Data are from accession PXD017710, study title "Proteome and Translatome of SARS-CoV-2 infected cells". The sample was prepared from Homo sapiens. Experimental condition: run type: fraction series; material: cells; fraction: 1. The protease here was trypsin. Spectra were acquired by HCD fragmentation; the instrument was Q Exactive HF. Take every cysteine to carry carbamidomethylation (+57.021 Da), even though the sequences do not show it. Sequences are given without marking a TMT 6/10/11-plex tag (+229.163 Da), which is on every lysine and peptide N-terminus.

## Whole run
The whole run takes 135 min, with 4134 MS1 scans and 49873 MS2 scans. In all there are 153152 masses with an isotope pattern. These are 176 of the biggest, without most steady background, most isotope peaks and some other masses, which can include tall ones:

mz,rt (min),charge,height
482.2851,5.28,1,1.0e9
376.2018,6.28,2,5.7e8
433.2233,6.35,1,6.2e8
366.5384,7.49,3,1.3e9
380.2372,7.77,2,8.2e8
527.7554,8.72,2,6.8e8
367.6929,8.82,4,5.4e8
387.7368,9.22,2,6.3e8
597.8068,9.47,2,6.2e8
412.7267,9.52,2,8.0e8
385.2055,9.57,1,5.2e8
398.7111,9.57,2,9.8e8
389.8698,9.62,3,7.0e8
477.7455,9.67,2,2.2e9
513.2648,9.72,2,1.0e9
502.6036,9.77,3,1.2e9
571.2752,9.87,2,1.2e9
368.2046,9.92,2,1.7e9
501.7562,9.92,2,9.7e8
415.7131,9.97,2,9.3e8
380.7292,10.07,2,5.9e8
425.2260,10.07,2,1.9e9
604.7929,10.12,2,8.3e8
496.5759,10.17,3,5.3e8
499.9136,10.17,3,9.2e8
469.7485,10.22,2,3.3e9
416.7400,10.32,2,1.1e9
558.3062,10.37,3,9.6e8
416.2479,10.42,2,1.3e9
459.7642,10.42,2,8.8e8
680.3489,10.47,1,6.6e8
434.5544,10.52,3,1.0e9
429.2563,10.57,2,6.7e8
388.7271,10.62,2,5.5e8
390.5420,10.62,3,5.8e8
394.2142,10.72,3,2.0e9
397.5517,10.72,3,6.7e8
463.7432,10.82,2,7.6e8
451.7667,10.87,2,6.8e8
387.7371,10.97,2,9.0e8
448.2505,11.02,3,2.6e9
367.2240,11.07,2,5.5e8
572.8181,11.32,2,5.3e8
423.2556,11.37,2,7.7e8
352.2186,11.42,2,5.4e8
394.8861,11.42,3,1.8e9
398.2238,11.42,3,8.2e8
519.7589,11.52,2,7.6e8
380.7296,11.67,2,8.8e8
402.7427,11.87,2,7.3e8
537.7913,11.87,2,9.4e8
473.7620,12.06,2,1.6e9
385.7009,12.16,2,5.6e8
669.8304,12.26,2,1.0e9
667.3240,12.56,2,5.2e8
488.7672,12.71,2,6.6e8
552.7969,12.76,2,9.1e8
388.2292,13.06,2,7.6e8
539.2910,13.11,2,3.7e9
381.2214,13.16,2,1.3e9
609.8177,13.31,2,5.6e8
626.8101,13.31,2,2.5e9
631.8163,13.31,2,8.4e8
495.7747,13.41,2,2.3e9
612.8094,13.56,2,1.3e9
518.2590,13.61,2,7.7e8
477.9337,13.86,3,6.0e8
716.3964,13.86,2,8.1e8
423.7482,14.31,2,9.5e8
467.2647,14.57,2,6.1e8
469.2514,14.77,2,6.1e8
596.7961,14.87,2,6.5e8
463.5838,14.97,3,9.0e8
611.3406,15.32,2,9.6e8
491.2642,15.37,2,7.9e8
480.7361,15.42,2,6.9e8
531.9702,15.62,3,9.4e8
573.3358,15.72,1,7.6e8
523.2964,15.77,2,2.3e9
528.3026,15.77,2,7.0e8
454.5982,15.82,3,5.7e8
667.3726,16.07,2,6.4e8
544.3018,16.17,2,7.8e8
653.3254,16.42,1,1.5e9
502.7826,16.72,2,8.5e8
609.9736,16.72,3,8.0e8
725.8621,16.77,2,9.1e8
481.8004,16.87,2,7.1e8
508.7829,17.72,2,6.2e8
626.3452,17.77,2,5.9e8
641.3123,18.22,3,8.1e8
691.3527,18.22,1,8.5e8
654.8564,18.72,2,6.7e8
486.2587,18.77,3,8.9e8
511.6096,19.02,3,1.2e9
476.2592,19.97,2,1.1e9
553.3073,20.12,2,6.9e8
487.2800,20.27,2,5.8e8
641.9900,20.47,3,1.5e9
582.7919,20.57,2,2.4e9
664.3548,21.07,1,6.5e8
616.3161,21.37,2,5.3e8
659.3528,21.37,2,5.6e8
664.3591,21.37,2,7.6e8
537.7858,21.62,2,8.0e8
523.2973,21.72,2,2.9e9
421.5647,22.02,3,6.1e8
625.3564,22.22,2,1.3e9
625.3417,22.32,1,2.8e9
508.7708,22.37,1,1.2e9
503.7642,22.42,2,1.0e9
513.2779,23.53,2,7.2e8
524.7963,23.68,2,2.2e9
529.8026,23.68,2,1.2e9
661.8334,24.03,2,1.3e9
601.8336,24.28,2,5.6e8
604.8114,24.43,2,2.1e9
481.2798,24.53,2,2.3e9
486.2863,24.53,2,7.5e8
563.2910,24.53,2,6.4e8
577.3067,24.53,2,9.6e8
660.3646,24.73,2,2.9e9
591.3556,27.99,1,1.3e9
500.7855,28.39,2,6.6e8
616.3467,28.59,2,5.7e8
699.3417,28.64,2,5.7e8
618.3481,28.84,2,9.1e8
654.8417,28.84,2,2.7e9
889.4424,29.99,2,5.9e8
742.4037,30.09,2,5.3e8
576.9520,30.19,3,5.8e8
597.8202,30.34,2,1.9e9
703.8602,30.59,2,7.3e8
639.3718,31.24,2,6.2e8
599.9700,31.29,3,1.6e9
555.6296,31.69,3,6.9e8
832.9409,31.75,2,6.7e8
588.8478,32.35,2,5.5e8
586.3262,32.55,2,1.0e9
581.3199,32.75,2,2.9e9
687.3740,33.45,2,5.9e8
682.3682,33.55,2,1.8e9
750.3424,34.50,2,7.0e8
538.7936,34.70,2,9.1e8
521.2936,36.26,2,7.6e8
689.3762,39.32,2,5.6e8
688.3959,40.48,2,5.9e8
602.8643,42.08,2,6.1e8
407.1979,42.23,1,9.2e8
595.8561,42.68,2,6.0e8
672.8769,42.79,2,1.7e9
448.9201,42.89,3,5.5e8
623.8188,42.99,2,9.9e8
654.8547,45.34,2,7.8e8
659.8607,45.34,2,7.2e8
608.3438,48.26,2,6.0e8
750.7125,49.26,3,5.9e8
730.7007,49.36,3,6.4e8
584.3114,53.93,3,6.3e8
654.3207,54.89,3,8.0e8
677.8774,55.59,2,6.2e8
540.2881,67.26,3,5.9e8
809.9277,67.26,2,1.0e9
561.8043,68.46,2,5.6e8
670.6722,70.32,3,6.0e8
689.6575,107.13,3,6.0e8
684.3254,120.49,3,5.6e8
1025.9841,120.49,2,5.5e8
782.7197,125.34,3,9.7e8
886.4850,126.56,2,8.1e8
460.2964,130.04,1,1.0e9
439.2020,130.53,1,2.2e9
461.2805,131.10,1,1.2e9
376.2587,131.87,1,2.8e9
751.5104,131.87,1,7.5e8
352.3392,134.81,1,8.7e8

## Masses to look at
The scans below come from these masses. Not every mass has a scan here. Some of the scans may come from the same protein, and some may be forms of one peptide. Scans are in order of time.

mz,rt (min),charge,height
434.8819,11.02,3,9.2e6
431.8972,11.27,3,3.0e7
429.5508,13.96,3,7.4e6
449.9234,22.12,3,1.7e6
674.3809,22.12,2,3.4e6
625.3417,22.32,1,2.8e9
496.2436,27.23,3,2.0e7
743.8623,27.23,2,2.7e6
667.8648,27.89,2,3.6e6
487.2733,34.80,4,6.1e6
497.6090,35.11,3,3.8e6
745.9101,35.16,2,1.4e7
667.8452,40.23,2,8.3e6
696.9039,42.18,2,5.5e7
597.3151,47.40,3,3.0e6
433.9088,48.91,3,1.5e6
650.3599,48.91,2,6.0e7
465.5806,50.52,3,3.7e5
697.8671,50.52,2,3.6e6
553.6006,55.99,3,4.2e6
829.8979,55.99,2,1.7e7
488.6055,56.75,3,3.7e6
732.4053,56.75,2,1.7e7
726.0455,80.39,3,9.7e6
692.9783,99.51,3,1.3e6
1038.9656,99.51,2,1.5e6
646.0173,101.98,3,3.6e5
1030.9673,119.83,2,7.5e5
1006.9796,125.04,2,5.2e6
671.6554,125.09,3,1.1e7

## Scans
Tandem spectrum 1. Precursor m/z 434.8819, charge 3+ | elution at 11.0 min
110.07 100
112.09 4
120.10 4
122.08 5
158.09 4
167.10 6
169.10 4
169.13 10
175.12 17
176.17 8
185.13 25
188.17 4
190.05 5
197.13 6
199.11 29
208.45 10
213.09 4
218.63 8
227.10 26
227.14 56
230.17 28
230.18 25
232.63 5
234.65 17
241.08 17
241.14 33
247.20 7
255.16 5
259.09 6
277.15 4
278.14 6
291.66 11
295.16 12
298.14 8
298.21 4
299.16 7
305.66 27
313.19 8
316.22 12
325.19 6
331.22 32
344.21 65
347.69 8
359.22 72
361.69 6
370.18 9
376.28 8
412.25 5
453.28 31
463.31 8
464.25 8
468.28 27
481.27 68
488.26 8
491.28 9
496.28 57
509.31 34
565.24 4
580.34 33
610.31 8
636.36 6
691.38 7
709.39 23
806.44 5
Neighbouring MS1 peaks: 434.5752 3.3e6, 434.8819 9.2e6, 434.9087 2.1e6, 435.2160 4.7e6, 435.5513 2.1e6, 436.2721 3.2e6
Proposed peptides:
- NHEM[Oxidation]EEIR (confidence 80%)
- anything else (confidence 20%)
Peak annotations: 175.12 [y1 +R]; 344.21 [b1 +N]; 481.27 [b2 +H]; 241.14 [b2(2+)]; 610.31 [b3 +E]; 305.66 [b3(2+)]; 158.09 [y1-NH3]; 464.25 [b2-NH3]; 232.63 [b2-NH3(2+)]; 316.22 [a1]; 453.28 [a2]; 110.07 [immonium H]; 112.09 [immonium R-NH3]; 230.17 [whole tag]

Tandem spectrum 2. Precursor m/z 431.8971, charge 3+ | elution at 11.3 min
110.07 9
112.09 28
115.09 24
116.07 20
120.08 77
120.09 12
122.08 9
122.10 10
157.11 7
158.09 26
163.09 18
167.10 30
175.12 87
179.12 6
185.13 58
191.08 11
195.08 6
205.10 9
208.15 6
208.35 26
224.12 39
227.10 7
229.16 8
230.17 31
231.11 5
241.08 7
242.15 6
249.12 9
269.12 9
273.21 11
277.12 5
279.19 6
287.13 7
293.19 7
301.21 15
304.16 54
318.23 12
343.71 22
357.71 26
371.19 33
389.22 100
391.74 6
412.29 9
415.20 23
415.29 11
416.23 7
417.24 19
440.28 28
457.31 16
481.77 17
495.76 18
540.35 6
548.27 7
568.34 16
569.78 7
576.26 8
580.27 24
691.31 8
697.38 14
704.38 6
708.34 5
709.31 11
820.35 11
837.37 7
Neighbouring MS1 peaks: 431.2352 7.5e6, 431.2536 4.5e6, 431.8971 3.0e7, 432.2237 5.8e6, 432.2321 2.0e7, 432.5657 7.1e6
Proposed peptides:
- ARQEFEER (confidence 99%)
Peak annotations: 175.12 [y1 +R]; 304.16 [y2 +E]; 580.27 [y4 +FE]; 709.31 [y5 +E]; 837.37 [y6 +Q]; 301.21 [b1 +A]; 457.31 [b2 +R]; 229.16 [b2(2+)]; 293.19 [b3(2+) +Q]; 357.71 [b4(2+) +E]; 495.76 [b6(2+) +FE]; 157.11 [y1-H2O]; 158.09 [y1-NH3]; 287.13 [y2-NH3]; 415.20 [y3-H2O]; 691.31 [y5-H2O]; 820.35 [y6-NH3]; 440.28 [b2-NH3]; 568.34 [b3-NH3]; 697.38 [b4-NH3]; 273.21 [a1]; 249.12 [int. EF-CO]; 277.12 [int. EF]; 112.09 [immonium R-NH3]; 120.08 [immonium F]; 230.17 [whole tag]

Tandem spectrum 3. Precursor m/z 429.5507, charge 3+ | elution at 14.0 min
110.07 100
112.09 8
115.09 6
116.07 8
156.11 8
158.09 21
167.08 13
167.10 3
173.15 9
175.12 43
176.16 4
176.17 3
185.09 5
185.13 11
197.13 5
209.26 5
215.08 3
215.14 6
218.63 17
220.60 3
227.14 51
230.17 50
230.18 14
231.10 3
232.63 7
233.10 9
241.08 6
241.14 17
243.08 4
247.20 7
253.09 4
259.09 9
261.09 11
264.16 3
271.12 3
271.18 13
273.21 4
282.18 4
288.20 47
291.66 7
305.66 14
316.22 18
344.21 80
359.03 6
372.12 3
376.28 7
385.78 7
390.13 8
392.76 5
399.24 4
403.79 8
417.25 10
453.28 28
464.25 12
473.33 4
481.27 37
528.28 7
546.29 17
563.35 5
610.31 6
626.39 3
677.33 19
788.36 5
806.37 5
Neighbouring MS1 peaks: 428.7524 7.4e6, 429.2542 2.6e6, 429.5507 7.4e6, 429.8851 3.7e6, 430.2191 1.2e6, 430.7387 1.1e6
Proposed peptides:
- NHEMEEIR (confidence 99%)
Peak annotations: 175.12 [y1 +R]; 288.20 [y2 +I]; 417.25 [y3 +E]; 546.29 [y4 +E]; 677.33 [y5 +M]; 806.37 [y6 +E]; 344.21 [b1 +N]; 481.27 [b2 +H]; 241.14 [b2(2+)]; 610.31 [b3 +E]; 305.66 [b3(2+)]; 158.09 [y1-NH3]; 271.18 [y2-NH3]; 399.24 [y3-H2O]; 528.28 [y4-H2O]; 788.36 [y6-H2O]; 464.25 [b2-NH3]; 232.63 [b2-NH3(2+)]; 316.22 [a1]; 453.28 [a2]; 231.10 [int. EE-CO]; 233.10 [int. EM-CO]; 241.08 [int. EE-H2O]; 243.08 [int. EM-H2O]; 259.09 [int. EE]; 261.09 [int. EM]; 372.12 [int. EME-H2O]; 390.13 [int. EME]; 110.07 [immonium H]; 112.09 [immonium R-NH3]; 230.17 [whole tag]

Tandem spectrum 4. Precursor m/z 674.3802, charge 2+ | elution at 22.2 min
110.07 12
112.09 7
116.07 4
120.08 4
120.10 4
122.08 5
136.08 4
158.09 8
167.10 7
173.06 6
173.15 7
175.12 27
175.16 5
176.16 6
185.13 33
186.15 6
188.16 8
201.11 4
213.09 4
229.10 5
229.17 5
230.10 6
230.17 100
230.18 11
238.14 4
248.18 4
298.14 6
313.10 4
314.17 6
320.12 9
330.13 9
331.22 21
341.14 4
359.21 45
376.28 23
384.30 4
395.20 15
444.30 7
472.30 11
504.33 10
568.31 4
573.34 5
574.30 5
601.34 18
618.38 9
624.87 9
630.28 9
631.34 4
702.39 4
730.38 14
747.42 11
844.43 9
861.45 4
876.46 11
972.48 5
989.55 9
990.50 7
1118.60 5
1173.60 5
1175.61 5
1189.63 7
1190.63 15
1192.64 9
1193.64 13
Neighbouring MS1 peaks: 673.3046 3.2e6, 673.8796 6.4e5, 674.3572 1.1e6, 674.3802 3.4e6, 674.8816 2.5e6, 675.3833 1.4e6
Proposed peptides:
- EIEENQK (confidence 99%)
Peak annotations: 376.28 [y1 +K]; 504.33 [y2 +Q]; 618.38 [y3 +N]; 747.42 [y4 +E]; 876.46 [y5 +E]; 989.55 [y6 +I]; 359.21 [b1 +E]; 472.30 [b2 +I]; 601.34 [b3 +E]; 730.38 [b4 +E]; 844.43 [b5 +N]; 972.48 [b6 +Q]; 331.22 [a1]; 444.30 [a2]; 573.34 [a3]; 702.39 [a4]; 230.17 [whole tag]

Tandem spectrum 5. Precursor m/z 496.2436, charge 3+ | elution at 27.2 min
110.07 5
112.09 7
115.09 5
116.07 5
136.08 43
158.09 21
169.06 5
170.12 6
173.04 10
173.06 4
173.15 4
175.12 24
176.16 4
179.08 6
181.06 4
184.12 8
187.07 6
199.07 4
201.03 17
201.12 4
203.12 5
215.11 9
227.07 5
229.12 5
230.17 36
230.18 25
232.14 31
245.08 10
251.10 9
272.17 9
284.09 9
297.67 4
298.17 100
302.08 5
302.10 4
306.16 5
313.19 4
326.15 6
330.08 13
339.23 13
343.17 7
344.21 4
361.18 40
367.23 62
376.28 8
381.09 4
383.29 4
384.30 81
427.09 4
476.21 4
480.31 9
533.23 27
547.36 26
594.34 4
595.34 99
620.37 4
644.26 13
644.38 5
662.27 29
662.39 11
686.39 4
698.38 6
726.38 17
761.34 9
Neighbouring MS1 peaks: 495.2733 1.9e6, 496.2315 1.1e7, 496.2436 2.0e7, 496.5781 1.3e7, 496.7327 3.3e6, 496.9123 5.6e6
Proposed peptides:
- HIDMVEGDEGR (confidence 99%)
Peak annotations: 175.12 [y1 +R]; 232.14 [y2 +G]; 361.18 [y3 +E]; 476.21 [y4 +D]; 533.23 [y5 +G]; 662.27 [y6 +E]; 761.34 [y7 +V]; 367.23 [b1 +H]; 184.12 [b1(2+)]; 480.31 [b2 +I]; 595.34 [b3 +D]; 298.17 [b3(2+)]; 726.38 [b4 +M]; 158.09 [y1-NH3]; 215.11 [y2-NH3]; 343.17 [y3-H2O]; 644.26 [y6-H2O]; 339.23 [a1]; 698.38 [a4]; 169.06 [int. EG-H2O]; 173.06 [int. GD]; 187.07 [int. EG]; 201.12 [int. ID-CO]; 227.07 [int. DE-H2O]; 229.12 [int. ID]; 245.08 [int. DE]; 284.09 [int. EGD-H2O]; 302.10 [int. EGD]; 110.07 [immonium H]; 112.09 [immonium R-NH3]; 230.17 [whole tag]

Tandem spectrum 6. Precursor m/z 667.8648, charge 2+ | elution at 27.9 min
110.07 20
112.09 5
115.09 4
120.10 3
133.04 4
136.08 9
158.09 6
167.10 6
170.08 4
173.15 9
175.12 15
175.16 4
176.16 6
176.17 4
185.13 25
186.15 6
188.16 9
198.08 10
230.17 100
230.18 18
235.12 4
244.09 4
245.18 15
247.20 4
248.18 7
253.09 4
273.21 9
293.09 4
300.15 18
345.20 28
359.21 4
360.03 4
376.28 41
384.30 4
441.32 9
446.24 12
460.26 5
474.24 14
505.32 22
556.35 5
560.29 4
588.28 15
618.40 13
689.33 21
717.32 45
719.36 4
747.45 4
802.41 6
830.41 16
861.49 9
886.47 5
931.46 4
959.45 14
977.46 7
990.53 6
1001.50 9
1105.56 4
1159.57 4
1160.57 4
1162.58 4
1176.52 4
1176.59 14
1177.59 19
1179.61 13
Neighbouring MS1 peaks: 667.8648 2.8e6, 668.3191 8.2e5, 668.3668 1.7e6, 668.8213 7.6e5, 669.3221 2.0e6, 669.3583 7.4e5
Proposed peptides:
- DENEIEK (confidence 99%)
Peak annotations: 376.28 [y1 +K]; 505.32 [y2 +E]; 618.40 [y3 +I]; 747.45 [y4 +E]; 861.49 [y5 +N]; 990.53 [y6 +E]; 345.20 [b1 +D]; 474.24 [b2 +E]; 588.28 [b3 +N]; 717.32 [b4 +E]; 830.41 [b5 +I]; 959.45 [b6 +E]; 446.24 [a2]; 560.29 [a3]; 689.33 [a4]; 802.41 [a5]; 931.46 [a6]; 230.17 [whole tag]

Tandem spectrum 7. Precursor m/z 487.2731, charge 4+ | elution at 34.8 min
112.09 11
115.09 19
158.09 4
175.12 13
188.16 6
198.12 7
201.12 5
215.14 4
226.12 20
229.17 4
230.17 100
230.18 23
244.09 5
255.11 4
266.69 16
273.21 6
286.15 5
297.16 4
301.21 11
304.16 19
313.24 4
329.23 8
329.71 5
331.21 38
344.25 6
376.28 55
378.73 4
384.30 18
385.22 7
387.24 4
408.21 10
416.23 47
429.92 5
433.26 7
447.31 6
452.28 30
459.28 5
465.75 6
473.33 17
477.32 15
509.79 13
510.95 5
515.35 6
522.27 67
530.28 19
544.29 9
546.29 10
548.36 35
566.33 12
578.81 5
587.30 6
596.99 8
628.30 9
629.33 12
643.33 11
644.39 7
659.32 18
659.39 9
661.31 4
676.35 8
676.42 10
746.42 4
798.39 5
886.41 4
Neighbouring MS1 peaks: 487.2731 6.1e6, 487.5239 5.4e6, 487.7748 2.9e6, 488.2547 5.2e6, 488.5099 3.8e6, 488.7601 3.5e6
Proposed peptides:
- ADQDRLDLEERK (confidence 99%)
Peak annotations: 376.28 [y1 +K]; 266.69 [y2(2+) +R]; 331.21 [y3(2+) +E]; 452.28 [y5(2+) +LE]; 509.79 [y6(2+) +D]; 566.33 [y7(2+) +L]; 429.92 [y8(3+) +R]; 510.95 [y10(3+) +QD]; 301.21 [b1 +A]; 416.23 [b2 +D]; 544.29 [b3 +Q]; 659.32 [b4 +D]; 408.21 [b5(2+) +R]; 522.27 [b7(2+) +LD]; 578.81 [b8(2+) +L]; 643.33 [b9(2+) +E]; 515.35 [y2-NH3]; 798.39 [b5-NH3]; 273.21 [a1]; 244.09 [int. DQ]; 286.15 [int. ER]; 385.22 [int. DRL]; 112.09 [immonium R-NH3]; 230.17 [whole tag]

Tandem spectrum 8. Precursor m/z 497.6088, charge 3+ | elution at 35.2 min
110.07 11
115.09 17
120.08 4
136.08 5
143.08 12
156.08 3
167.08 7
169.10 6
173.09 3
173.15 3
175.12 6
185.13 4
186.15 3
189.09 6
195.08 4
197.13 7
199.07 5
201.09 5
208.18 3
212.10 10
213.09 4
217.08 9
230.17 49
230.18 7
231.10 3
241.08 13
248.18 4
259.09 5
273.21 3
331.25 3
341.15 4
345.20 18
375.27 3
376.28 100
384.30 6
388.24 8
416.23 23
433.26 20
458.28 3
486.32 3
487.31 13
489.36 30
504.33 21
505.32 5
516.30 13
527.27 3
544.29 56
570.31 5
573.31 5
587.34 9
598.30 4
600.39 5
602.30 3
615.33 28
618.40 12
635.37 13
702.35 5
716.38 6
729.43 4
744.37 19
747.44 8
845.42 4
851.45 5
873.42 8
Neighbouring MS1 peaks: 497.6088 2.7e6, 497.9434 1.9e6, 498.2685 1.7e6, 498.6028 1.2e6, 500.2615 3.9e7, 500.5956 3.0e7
Proposed peptides:
- DAQAEEEIK (confidence 99%)
Peak annotations: 376.28 [y1 +K]; 489.36 [y2 +I]; 618.40 [y3 +E]; 747.44 [y4 +E]; 345.20 [b1 +D]; 416.23 [b2 +A]; 544.29 [b3 +Q]; 615.33 [b4 +A]; 744.37 [b5 +E]; 873.42 [b6 +E]; 600.39 [y3-H2O]; 729.43 [y4-H2O]; 527.27 [b3-NH3]; 598.30 [b4-NH3]; 388.24 [a2]; 516.30 [a3]; 587.34 [a4]; 716.38 [a5]; 845.42 [a6]; 173.09 [int. AE-CO]; 201.09 [int. AE]; 231.10 [int. EE-CO]; 241.08 [int. EE-H2O]; 259.09 [int. EE]; 230.17 [whole tag]

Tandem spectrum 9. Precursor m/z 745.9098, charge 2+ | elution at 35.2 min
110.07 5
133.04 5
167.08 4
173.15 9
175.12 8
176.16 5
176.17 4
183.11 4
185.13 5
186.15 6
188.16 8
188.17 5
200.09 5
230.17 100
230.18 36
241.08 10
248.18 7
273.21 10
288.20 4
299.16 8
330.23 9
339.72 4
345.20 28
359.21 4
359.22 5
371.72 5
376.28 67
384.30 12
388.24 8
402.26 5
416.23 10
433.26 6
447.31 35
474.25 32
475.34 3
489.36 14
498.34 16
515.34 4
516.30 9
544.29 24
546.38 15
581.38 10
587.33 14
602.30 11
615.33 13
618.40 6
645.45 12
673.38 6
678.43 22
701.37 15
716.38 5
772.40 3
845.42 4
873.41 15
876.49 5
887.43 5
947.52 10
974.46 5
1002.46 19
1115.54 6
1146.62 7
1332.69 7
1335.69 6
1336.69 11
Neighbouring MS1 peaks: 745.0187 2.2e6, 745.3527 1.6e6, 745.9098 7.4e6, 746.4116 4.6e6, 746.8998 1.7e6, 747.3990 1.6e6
Same neutral mass as scan 8, in a different charge state and at about the same time. Recurring here: scan 8's b1, b2, b3, b4, b6, y1, y2 and y3.
Proposed peptides:
- DAQAEEEIK (confidence 99%)
Peak annotations: 376.28 [y1 +K]; 489.36 [y2 +I]; 618.40 [y3 +E]; 876.49 [y5 +EE]; 947.52 [y6 +A]; 1146.62 [y8 +AQ]; 345.20 [b1 +D]; 416.23 [b2 +A]; 544.29 [b3 +Q]; 615.33 [b4 +A]; 873.41 [b6 +EE]; 1002.46 [b7 +E]; 1115.54 [b8 +I]; 388.24 [a2]; 516.30 [a3]; 587.33 [a4]; 845.42 [a6]; 974.46 [a7]; 230.17 [whole tag]

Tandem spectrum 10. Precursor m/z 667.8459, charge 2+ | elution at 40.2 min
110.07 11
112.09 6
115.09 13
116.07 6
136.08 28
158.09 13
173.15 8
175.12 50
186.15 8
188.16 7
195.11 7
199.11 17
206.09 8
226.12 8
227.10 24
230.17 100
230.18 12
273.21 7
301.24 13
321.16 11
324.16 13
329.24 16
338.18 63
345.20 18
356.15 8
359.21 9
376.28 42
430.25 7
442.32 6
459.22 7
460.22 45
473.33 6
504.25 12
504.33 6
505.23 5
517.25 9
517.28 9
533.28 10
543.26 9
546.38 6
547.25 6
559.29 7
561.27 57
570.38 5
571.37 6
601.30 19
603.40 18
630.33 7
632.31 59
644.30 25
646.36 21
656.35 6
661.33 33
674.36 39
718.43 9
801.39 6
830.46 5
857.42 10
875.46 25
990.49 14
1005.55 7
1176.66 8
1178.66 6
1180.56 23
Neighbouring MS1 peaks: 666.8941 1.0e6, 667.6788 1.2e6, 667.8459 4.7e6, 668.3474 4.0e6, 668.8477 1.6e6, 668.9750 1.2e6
Proposed peptides:
- DDTIPPEYR (confidence 99%)
Peak annotations: 175.12 [y1 +R]; 338.18 [y2 +Y]; 661.33 [y5 +PPE]; 875.46 [y7 +TI]; 990.49 [y8 +D]; 345.20 [b1 +D]; 460.22 [b2 +D]; 561.27 [b3 +T]; 674.36 [b4 +I]; 158.09 [y1-NH3]; 321.16 [y2-NH3]; 547.25 [y4-NH3]; 644.30 [y5-NH3]; 543.26 [b3-H2O]; 656.35 [b4-H2O]; 533.28 [a3]; 646.36 [a4]; 195.11 [int. PP]; 199.11 [int. PE-CO]; 227.10 [int. PE]; 324.16 [int. PPE]; 112.09 [immonium R-NH3]; 136.08 [immonium Y]; 230.17 [whole tag]

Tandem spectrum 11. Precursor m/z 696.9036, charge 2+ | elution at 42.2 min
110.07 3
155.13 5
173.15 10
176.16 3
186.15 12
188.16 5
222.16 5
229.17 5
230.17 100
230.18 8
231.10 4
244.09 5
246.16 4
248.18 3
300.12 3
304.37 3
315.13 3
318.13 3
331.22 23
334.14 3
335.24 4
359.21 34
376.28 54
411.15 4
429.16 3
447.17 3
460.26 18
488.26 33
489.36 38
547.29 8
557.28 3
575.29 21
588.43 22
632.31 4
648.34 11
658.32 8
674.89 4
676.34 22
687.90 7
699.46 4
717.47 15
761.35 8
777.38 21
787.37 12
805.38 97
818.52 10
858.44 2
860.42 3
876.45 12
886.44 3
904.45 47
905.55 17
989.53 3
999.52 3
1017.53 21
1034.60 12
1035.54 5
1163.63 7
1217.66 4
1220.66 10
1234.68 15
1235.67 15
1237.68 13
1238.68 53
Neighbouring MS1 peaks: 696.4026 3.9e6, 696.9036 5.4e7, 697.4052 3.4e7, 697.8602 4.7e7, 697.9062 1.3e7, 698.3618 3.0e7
Proposed peptides:
- EESTEVLK (confidence 99%)
Peak annotations: 376.28 [y1 +K]; 489.36 [y2 +L]; 588.43 [y3 +V]; 717.47 [y4 +E]; 818.52 [y5 +T]; 905.55 [y6 +S]; 1034.60 [y7 +E]; 359.21 [b1 +E]; 488.26 [b2 +E]; 575.29 [b3 +S]; 676.34 [b4 +T]; 805.38 [b5 +E]; 904.45 [b6 +V]; 1017.53 [b7 +L]; 699.46 [y4-H2O]; 557.28 [b3-H2O]; 658.32 [b4-H2O]; 787.37 [b5-H2O]; 886.44 [b6-H2O]; 999.52 [b7-H2O]; 331.22 [a1]; 460.26 [a2]; 547.29 [a3]; 648.34 [a4]; 777.38 [a5]; 876.45 [a6]; 989.53 [a7]; 687.90 [p-H2O(2+)]; 231.10 [int. TE]; 300.12 [int. EST-H2O]; 318.13 [int. EST]; 447.17 [int. ESTE]; 230.17 [whole tag]

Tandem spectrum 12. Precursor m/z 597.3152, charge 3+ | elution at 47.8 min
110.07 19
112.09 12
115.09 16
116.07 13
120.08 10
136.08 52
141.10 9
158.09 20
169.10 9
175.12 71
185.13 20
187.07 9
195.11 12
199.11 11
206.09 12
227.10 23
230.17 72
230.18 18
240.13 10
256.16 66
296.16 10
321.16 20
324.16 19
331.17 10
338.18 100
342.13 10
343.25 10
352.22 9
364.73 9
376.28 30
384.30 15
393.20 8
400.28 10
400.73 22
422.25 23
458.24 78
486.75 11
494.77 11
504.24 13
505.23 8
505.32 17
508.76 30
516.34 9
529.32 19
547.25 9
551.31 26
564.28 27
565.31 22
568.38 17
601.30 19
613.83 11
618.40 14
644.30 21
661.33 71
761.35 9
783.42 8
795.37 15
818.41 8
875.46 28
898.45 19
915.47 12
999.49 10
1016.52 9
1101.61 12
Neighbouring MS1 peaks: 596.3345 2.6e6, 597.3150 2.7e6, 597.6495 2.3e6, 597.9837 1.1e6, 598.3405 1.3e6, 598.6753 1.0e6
Relative to scan 10, the neutral mass is about 455.25 Da heavier. Recurring here: that scan's y1, y2, y5 and y7. Shifted by that mass: that scan's b2 to 915.47 (b6 here), b3 to 1016.52 (b7 here).
Proposed peptides:
- LGERDDTIPPEYR (confidence 99%)
Peak annotations: 175.12 [y1 +R]; 338.18 [y2 +Y]; 564.28 [y4 +PE]; 661.33 [y5 +P]; 331.17 [y5(2+)]; 875.46 [y7 +TI]; 343.25 [b1 +L]; 400.28 [b2 +G]; 529.32 [b3 +E]; 400.73 [b5(2+) +RD]; 915.47 [b6 +D]; 458.24 [b6(2+)]; 1016.52 [b7 +T]; 508.76 [b7(2+)]; 565.31 [b8(2+) +I]; 613.83 [b9(2+) +P]; 158.09 [y1-NH3]; 321.16 [y2-NH3]; 547.25 [y4-NH3]; 644.30 [y5-NH3]; 783.42 [b5-NH3]; 898.45 [b6-NH3]; 999.49 [b7-NH3]; 187.07 [int. GE]; 195.11 [int. PP]; 199.11 [int. PE-CO]; 227.10 [int. PE]; 324.16 [int. PPE]; 112.09 [immonium R-NH3]; 136.08 [immonium Y]; 230.17 [whole tag]

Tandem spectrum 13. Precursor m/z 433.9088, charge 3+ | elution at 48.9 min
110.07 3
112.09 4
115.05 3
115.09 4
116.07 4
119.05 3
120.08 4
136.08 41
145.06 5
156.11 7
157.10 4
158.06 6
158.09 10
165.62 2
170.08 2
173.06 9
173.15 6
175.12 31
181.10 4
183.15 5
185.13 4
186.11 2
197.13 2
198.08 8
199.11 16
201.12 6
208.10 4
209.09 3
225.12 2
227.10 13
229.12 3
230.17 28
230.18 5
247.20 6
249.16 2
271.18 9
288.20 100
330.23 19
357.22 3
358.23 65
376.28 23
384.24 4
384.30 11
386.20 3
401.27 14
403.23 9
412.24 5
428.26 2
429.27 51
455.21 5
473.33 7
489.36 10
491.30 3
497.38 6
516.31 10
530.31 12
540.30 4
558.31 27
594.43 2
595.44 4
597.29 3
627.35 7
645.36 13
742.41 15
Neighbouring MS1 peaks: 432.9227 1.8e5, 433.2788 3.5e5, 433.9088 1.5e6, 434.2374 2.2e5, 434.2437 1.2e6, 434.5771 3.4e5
Proposed peptides:
- QAEPELDLR (confidence 99%)
Peak annotations: 175.12 [y1 +R]; 288.20 [y2 +L]; 403.23 [y3 +D]; 516.31 [y4 +L]; 645.36 [y5 +E]; 742.41 [y6 +P]; 358.23 [b1 +Q]; 429.27 [b2 +A]; 558.31 [b3 +E]; 158.09 [y1-NH3]; 271.18 [y2-NH3]; 386.20 [y3-NH3]; 627.35 [y5-H2O]; 412.24 [b2-NH3]; 540.30 [b3-H2O]; 330.23 [a1]; 401.27 [a2]; 530.31 [a3]; 199.11 [int. EP-CO]; 201.12 [int. LD-CO]; 209.09 [int. EP-H2O]; 227.10 [int. EP]; 229.12 [int. LD]; 455.21 [int. PELD]; 112.09 [immonium R-NH3]; 230.17 [whole tag]

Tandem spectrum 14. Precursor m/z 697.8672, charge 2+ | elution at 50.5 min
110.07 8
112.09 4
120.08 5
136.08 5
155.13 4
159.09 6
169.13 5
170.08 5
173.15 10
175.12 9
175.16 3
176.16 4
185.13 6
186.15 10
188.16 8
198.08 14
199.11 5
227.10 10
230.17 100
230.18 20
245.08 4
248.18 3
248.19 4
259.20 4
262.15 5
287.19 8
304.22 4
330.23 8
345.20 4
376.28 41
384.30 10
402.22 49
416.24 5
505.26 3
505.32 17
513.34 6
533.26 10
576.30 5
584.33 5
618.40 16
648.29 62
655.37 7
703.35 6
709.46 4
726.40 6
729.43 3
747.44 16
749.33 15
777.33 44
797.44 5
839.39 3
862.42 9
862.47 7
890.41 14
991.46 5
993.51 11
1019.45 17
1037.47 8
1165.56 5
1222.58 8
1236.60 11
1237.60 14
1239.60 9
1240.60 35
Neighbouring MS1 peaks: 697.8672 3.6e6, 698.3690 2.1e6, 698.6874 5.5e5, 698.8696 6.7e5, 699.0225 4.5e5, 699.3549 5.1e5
Proposed peptides:
- GDMDELEK (confidence 99%)
Peak annotations: 376.28 [y1 +K]; 505.32 [y2 +E]; 618.40 [y3 +L]; 747.44 [y4 +E]; 862.47 [y5 +D]; 993.51 [y6 +M]; 287.19 [b1 +G]; 402.22 [b2 +D]; 533.26 [b3 +M]; 648.29 [b4 +D]; 777.33 [b5 +E]; 890.41 [b6 +L]; 1019.45 [b7 +E]; 729.43 [y4-H2O]; 259.20 [a1]; 505.26 [a3]; 749.33 [a5]; 862.42 [a6]; 991.46 [a7]; 245.08 [int. DE]; 230.17 [whole tag]

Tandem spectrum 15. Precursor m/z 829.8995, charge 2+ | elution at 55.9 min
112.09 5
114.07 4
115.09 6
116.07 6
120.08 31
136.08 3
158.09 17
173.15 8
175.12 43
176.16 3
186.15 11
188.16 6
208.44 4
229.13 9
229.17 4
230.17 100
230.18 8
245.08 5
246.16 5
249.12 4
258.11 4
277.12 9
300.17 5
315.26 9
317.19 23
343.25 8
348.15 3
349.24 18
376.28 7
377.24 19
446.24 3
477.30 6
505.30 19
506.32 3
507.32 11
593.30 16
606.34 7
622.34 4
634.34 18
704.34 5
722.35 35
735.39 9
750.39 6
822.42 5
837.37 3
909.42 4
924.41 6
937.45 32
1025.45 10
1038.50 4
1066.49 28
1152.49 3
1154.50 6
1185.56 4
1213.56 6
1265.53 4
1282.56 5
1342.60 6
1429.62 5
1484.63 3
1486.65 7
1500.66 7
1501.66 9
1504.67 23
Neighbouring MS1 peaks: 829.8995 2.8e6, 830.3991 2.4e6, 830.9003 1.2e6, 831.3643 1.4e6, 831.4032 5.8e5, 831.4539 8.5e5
Proposed peptides:
- FQETSDEFEAAR (confidence 99%)
Peak annotations: 175.12 [y1 +R]; 246.16 [y2 +A]; 317.19 [y3 +A]; 446.24 [y4 +E]; 593.30 [y5 +F]; 722.35 [y6 +E]; 837.37 [y7 +D]; 924.41 [y8 +S]; 1025.45 [y9 +T]; 1154.50 [y10 +E]; 1282.56 [y11 +Q]; 377.24 [b1 +F]; 505.30 [b2 +Q]; 634.34 [b3 +E]; 735.39 [b4 +T]; 822.42 [b5 +S]; 937.45 [b6 +D]; 1066.49 [b7 +E]; 1213.56 [b8 +F]; 1342.60 [b9 +E]; 158.09 [y1-NH3]; 229.13 [y2-NH3]; 300.17 [y3-NH3]; 704.34 [y6-H2O]; 1265.53 [y11-NH3]; 349.24 [a1]; 477.30 [a2]; 606.34 [a3]; 1038.50 [a7]; 1185.56 [a8]; 245.08 [int. DE]; 249.12 [int. EF-CO]; 258.11 [int. QE]; 277.12 [int. EF]; 348.15 [int. FEA]; 112.09 [immonium R-NH3]; 120.08 [immonium F]; 230.17 [whole tag]
Probably co-isolated: IYEDGDDDMK (2+), giving 376.28 [y1]; 506.32 [b2]; 507.32 [y2]; 622.34 [y3]; 750.39 [b4]; 909.42 [y6]; 1152.49 [b8]

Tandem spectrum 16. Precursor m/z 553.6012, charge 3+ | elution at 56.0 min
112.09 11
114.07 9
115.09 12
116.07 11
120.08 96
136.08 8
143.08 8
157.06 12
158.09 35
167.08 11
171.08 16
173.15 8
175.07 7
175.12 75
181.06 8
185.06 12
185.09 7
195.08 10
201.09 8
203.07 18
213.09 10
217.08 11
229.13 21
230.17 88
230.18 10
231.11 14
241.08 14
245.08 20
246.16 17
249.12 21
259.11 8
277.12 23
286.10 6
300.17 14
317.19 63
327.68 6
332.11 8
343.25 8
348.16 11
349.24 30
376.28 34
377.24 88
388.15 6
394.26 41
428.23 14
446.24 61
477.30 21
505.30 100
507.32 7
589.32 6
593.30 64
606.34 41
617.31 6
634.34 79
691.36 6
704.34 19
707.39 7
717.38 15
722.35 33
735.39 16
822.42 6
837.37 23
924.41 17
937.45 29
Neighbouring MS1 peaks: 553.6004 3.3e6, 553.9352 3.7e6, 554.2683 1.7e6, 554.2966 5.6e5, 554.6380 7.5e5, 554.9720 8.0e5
The same neutral mass as scan 15, in a different charge state and at about the same time. Shared peaks include that scan's y1, y2, y3, y4, y5, y6, y7 and y8.
Proposed peptides:
- FQETSDEFEAAR (confidence 99%)
Peak annotations: 175.12 [y1 +R]; 246.16 [y2 +A]; 317.19 [y3 +A]; 446.24 [y4 +E]; 593.30 [y5 +F]; 722.35 [y6 +E]; 837.37 [y7 +D]; 924.41 [y8 +S]; 377.24 [b1 +F]; 505.30 [b2 +Q]; 634.34 [b3 +E]; 735.39 [b4 +T]; 822.42 [b5 +S]; 937.45 [b6 +D]; 158.09 [y1-NH3]; 229.13 [y2-NH3]; 300.17 [y3-NH3]; 428.23 [y4-H2O]; 704.34 [y6-H2O]; 617.31 [b3-NH3]; 717.38 [b4-H2O]; 349.24 [a1]; 477.30 [a2]; 606.34 [a3]; 707.39 [a4]; 115.09 [int. AA-CO]; 143.08 [int. AA]; 175.07 [int. SD-CO]; 185.06 [int. SD-H2O]; 201.09 [int. EA]; 203.07 [int. SD]; 217.08 [int. DE-CO]; 245.08 [int. DE]; 249.12 [int. EF-CO]; 259.11 [int. EF-H2O]; 277.12 [int. EF]; 332.11 [int. SDE]; 348.16 [int. FEA]; 112.09 [immonium R-NH3]; 120.08 [immonium F]; 230.17 [whole tag]

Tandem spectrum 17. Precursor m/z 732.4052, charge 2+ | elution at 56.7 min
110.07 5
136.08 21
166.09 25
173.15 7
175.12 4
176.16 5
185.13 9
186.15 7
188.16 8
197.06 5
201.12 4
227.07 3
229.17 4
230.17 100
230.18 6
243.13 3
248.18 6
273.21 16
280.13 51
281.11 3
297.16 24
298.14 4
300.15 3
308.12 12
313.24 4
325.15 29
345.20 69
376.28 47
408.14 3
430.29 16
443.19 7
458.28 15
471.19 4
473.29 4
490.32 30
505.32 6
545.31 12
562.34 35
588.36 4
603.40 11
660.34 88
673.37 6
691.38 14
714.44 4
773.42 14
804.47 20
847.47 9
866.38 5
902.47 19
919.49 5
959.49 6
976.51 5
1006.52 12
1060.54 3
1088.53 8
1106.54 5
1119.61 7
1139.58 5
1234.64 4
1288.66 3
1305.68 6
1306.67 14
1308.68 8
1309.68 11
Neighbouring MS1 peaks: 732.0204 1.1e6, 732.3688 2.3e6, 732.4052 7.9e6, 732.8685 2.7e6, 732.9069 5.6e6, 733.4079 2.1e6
Proposed peptides:
- DISDIEGEK (confidence 99%)
Peak annotations: 376.28 [y1 +K]; 505.32 [y2 +E]; 562.34 [y3 +G]; 691.38 [y4 +E]; 804.47 [y5 +I]; 919.49 [y6 +D]; 1006.52 [y7 +S]; 1119.61 [y8 +I]; 345.20 [b1 +D]; 458.28 [b2 +I]; 545.31 [b3 +S]; 660.34 [b4 +D]; 773.42 [b5 +I]; 902.47 [b6 +E]; 959.49 [b7 +G]; 1088.53 [b8 +E]; 673.37 [y4-H2O]; 430.29 [a2]; 1060.54 [a8]; 201.12 [int. IS]; 243.13 [int. IE]; 300.15 [int. IEG]; 230.17 [whole tag]

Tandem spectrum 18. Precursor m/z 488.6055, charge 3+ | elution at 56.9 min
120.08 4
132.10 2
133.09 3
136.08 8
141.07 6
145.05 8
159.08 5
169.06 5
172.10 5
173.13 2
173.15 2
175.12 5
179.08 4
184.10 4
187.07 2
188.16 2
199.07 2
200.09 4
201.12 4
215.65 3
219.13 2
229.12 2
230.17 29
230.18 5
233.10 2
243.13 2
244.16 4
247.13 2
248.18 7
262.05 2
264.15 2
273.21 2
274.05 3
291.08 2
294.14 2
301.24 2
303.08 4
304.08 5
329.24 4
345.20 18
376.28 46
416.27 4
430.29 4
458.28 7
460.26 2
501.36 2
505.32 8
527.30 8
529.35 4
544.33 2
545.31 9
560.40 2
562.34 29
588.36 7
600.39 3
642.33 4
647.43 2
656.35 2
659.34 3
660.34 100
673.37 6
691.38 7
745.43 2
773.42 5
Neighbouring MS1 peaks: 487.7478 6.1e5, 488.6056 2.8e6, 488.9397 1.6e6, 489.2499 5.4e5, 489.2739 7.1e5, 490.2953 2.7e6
The same neutral mass as scan 17, in a different charge state and at about the same time. Shared peaks include that scan's b2, b3, b4, b5, y1, y2, y3 and y4.
Proposed peptides:
- DISDIEGEK (confidence 99%)
Peak annotations: 376.28 [y1 +K]; 505.32 [y2 +E]; 562.34 [y3 +G]; 691.38 [y4 +E]; 345.20 [b1 +D]; 458.28 [b2 +I]; 545.31 [b3 +S]; 660.34 [b4 +D]; 773.42 [b5 +I]; 244.16 [y2-H2O(2+)]; 544.33 [y3-H2O]; 673.37 [y4-H2O]; 527.30 [b3-H2O]; 642.33 [b4-H2O]; 430.29 [a2]; 745.43 [a5]; 159.08 [int. EG-CO]; 169.06 [int. EG-H2O]; 173.13 [int. IS-CO]; 187.07 [int. EG]; 201.12 [int. IS]; 229.12 [int. DI]; 243.13 [int. IE]; 230.17 [whole tag]

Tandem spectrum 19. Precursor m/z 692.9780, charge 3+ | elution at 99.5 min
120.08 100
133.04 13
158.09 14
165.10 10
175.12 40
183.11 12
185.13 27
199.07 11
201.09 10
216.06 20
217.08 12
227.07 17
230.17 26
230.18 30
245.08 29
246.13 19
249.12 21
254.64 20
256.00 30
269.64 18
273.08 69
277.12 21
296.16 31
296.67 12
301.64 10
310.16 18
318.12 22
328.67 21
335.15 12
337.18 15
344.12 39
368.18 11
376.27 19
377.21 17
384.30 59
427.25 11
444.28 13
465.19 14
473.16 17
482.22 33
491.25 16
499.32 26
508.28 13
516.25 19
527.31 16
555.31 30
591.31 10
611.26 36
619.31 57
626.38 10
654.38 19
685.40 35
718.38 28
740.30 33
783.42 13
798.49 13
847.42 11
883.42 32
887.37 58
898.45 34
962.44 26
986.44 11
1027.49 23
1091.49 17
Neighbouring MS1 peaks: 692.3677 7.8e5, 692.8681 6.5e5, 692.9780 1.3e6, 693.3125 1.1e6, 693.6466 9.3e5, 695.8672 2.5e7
Proposed peptides:
- M[Oxidation]NQVEDEVFEEFCR (confidence 99%)
Peak annotations: 175.12 [y1 +R]; 335.15 [y2 +C]; 482.22 [y3 +F]; 611.26 [y4 +E]; 740.30 [y5 +E]; 887.37 [y6 +F]; 986.44 [y7 +V]; 377.21 [b1 +M[Oxidation]]; 491.25 [b2 +N]; 619.31 [b3 +Q]; 718.38 [b4 +V]; 847.42 [b5 +E]; 962.44 [b6 +D]; 1091.49 [b7 +E]; 158.09 [y1-NH3]; 318.12 [y2-NH3]; 465.19 [y3-NH3]; 427.25 [b2-CH4SO]; 555.31 [b3-CH4SO]; 654.38 [b4-CH4SO]; 783.42 [b5-CH4SO]; 898.45 [b6-CH4SO]; 1027.49 [b7-CH4SO]; 591.31 [a3]; 120.08 [immonium F]; 133.04 [immonium C(cam)]; 230.17 [whole tag]

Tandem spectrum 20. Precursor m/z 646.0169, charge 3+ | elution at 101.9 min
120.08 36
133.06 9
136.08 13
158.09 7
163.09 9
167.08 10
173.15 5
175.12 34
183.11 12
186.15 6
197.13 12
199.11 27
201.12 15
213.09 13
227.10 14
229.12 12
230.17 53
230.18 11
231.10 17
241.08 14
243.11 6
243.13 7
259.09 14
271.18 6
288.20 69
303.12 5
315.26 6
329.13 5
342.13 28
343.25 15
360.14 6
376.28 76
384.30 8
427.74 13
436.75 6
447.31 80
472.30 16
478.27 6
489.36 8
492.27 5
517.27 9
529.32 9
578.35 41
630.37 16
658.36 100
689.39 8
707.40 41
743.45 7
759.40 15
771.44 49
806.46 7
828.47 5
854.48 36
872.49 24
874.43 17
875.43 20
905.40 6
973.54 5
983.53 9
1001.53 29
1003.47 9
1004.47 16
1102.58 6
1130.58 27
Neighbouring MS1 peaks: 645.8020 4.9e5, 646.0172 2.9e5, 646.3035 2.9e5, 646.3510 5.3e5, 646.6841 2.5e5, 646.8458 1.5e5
Proposed peptides:
- LEGELTEEVEMAK (confidence 99%)
Peak annotations: 376.28 [y1 +K]; 447.31 [y2 +A]; 578.35 [y3 +M]; 707.40 [y4 +E]; 806.46 [y5 +V]; 343.25 [b1 +L]; 472.30 [b2 +E]; 529.32 [b3 +G]; 658.36 [b4 +E]; 771.44 [b5 +L]; 872.49 [b6 +T]; 1001.53 [b7 +E]; 1130.58 [b8 +E]; 689.39 [y4-H2O]; 854.48 [b6-H2O]; 983.53 [b7-H2O]; 315.26 [a1]; 630.37 [a4]; 743.45 [a5]; 973.54 [a7]; 1102.58 [a8]; 201.12 [int. EV-CO]; 213.09 [int. TE-H2O]; 229.12 [int. EV]; 231.10 [int. TE]; 241.08 [int. EE-H2O]; 243.13 [int. EL]; 259.09 [int. EE]; 342.13 [int. TEE-H2O]; 360.14 [int. TEE]; 230.17 [whole tag]

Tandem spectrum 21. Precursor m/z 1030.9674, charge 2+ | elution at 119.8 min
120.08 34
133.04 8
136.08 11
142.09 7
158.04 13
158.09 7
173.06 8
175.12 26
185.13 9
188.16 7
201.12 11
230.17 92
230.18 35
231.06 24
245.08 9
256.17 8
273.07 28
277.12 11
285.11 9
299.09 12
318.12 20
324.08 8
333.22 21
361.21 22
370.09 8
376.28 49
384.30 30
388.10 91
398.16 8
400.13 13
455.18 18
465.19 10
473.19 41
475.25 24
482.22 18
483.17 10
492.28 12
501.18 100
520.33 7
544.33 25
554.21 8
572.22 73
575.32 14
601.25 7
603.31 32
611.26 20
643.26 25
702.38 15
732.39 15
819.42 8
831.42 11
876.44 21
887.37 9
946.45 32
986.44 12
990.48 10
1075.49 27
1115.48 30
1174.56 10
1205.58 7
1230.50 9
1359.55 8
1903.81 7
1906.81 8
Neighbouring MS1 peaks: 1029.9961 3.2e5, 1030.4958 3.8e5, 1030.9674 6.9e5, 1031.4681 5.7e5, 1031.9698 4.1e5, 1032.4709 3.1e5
Against scan 19, this peptide measures about 15.99 Da lighter. Recurring here: that scan's y1, y3, y4, y6 and y7. Moved by the same mass: that scan's b1 to 361.21, b2 to 475.25, b3 to 603.31, b4 to 702.38, b5 to 831.42.
Proposed peptides:
- MNQVEDEVFEEFCR (confidence 99%)
Peak annotations: 175.12 [y1 +R]; 482.22 [y3 +FC]; 611.26 [y4 +E]; 887.37 [y6 +FE]; 986.44 [y7 +V]; 1115.48 [y8 +E]; 1230.50 [y9 +D]; 1359.55 [y10 +E]; 361.21 [b1 +M]; 475.25 [b2 +N]; 603.31 [b3 +Q]; 702.38 [b4 +V]; 831.42 [b5 +E]; 946.45 [b6 +D]; 1075.49 [b7 +E]; 1174.56 [b8 +V]; 158.09 [y1-NH3]; 318.12 [y2-NH3]; 465.19 [y3-NH3]; 333.22 [a1]; 575.32 [a3]; 473.19 [int. VEDE]; 120.08 [immonium F]; 133.04 [immonium C(cam)]; 230.17 [whole tag]

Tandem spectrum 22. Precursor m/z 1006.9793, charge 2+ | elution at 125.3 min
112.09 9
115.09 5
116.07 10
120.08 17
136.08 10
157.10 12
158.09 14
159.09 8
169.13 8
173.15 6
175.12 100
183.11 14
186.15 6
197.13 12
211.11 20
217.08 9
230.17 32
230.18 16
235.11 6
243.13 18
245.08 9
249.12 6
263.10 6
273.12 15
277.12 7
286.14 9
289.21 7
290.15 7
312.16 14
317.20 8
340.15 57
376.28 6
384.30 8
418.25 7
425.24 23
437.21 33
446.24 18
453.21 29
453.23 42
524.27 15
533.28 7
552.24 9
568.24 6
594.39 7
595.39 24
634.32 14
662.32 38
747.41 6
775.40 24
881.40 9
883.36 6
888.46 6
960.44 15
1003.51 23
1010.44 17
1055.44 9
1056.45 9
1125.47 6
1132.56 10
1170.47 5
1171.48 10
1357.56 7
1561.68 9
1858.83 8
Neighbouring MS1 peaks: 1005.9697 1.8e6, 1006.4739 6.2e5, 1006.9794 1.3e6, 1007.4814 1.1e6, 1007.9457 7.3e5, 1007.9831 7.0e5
Proposed peptides:
- SESELIDELSEDFDR (confidence 99%)
Peak annotations: 175.12 [y1 +R]; 290.15 [y2 +D]; 437.21 [y3 +F]; 552.24 [y4 +D]; 881.40 [y7 +LSE]; 1010.44 [y8 +E]; 1125.47 [y9 +D]; 317.20 [b1 +S]; 446.24 [b2 +E]; 533.28 [b3 +S]; 662.32 [b4 +E]; 775.40 [b5 +L]; 1003.51 [b7 +ID]; 1132.56 [b8 +E]; 158.09 [y1-NH3]; 273.12 [y2-NH3]; 289.21 [a1]; 418.25 [a2]; 634.32 [a4]; 747.41 [a5]; 112.09 [immonium R-NH3]; 120.08 [immonium F]; 230.17 [whole tag]

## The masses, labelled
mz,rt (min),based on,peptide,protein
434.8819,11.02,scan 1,NHEM[Oxidation]EEIR (uncertain),"SMC1A, if the peptide is right"
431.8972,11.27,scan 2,ARQEFEER,SMC1A
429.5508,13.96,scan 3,NHEMEEIR,SMC1A
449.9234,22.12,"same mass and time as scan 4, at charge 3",EIEENQK,SMC1A
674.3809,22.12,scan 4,EIEENQK,SMC1A
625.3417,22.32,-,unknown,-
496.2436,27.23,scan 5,HIDMVEGDEGR,HK2
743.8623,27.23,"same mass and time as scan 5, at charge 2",HIDMVEGDEGR,HK2
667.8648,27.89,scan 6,DENEIEK,SMC1A
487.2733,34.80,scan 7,ADQDRLDLEERK,SMC1A
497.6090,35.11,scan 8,DAQAEEEIK,SMC1A
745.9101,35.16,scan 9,DAQAEEEIK,SMC1A
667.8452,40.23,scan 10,DDTIPPEYR,CAST
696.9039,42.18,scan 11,EESTEVLK,CAST
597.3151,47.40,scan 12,LGERDDTIPPEYR,CAST
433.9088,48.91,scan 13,QAEPELDLR,CAST
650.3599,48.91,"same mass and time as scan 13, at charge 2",QAEPELDLR,CAST
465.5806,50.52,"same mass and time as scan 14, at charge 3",GDMDELEK,SMC1A
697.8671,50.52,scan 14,GDMDELEK,SMC1A
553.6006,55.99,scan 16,FQETSDEFEAAR,SMC1A
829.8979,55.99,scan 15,FQETSDEFEAAR,SMC1A
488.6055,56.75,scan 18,DISDIEGEK,HK2
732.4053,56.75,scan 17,DISDIEGEK,HK2
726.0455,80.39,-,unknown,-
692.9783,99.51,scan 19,M[Oxidation]NQVEDEVFEEFCR,SMC1A
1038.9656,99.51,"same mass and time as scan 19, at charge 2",M[Oxidation]NQVEDEVFEEFCR,SMC1A
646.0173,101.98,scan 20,LEGELTEEVEMAK,SMC1A
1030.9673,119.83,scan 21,MNQVEDEVFEEFCR,SMC1A
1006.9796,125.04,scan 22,SESELIDELSEDFDR,CAST
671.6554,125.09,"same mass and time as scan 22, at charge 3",SESELIDELSEDFDR,CAST

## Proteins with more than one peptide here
- Scans 2, 3, 4, 6, 7, 8, 9, 14, 15, 16, 19, 20 and 21: 10 peptides of Structural maintenance of chromosomes protein 1A (SMC1A, Q14683). These scans cover residues 331-338, 346-353, 402-413, 427-433, 455-467, 769-782, 845-851, 888-895, 992-1000 and 1038-1049 of its 1233 residues. Scan 1 may belong here too.
- Scans 5, 17 and 18: 2 peptides of Hexokinase-2 (HK2, P52789). These scans cover residues 244-254 and 338-346 of its 917 residues.
- Scans 10, 11, 12, 13 and 22: 5 peptides of Calpastatin (CAST, P20810). These scans cover residues 254-261, 302-310, 364-378 and 607-619 of its 708 residues.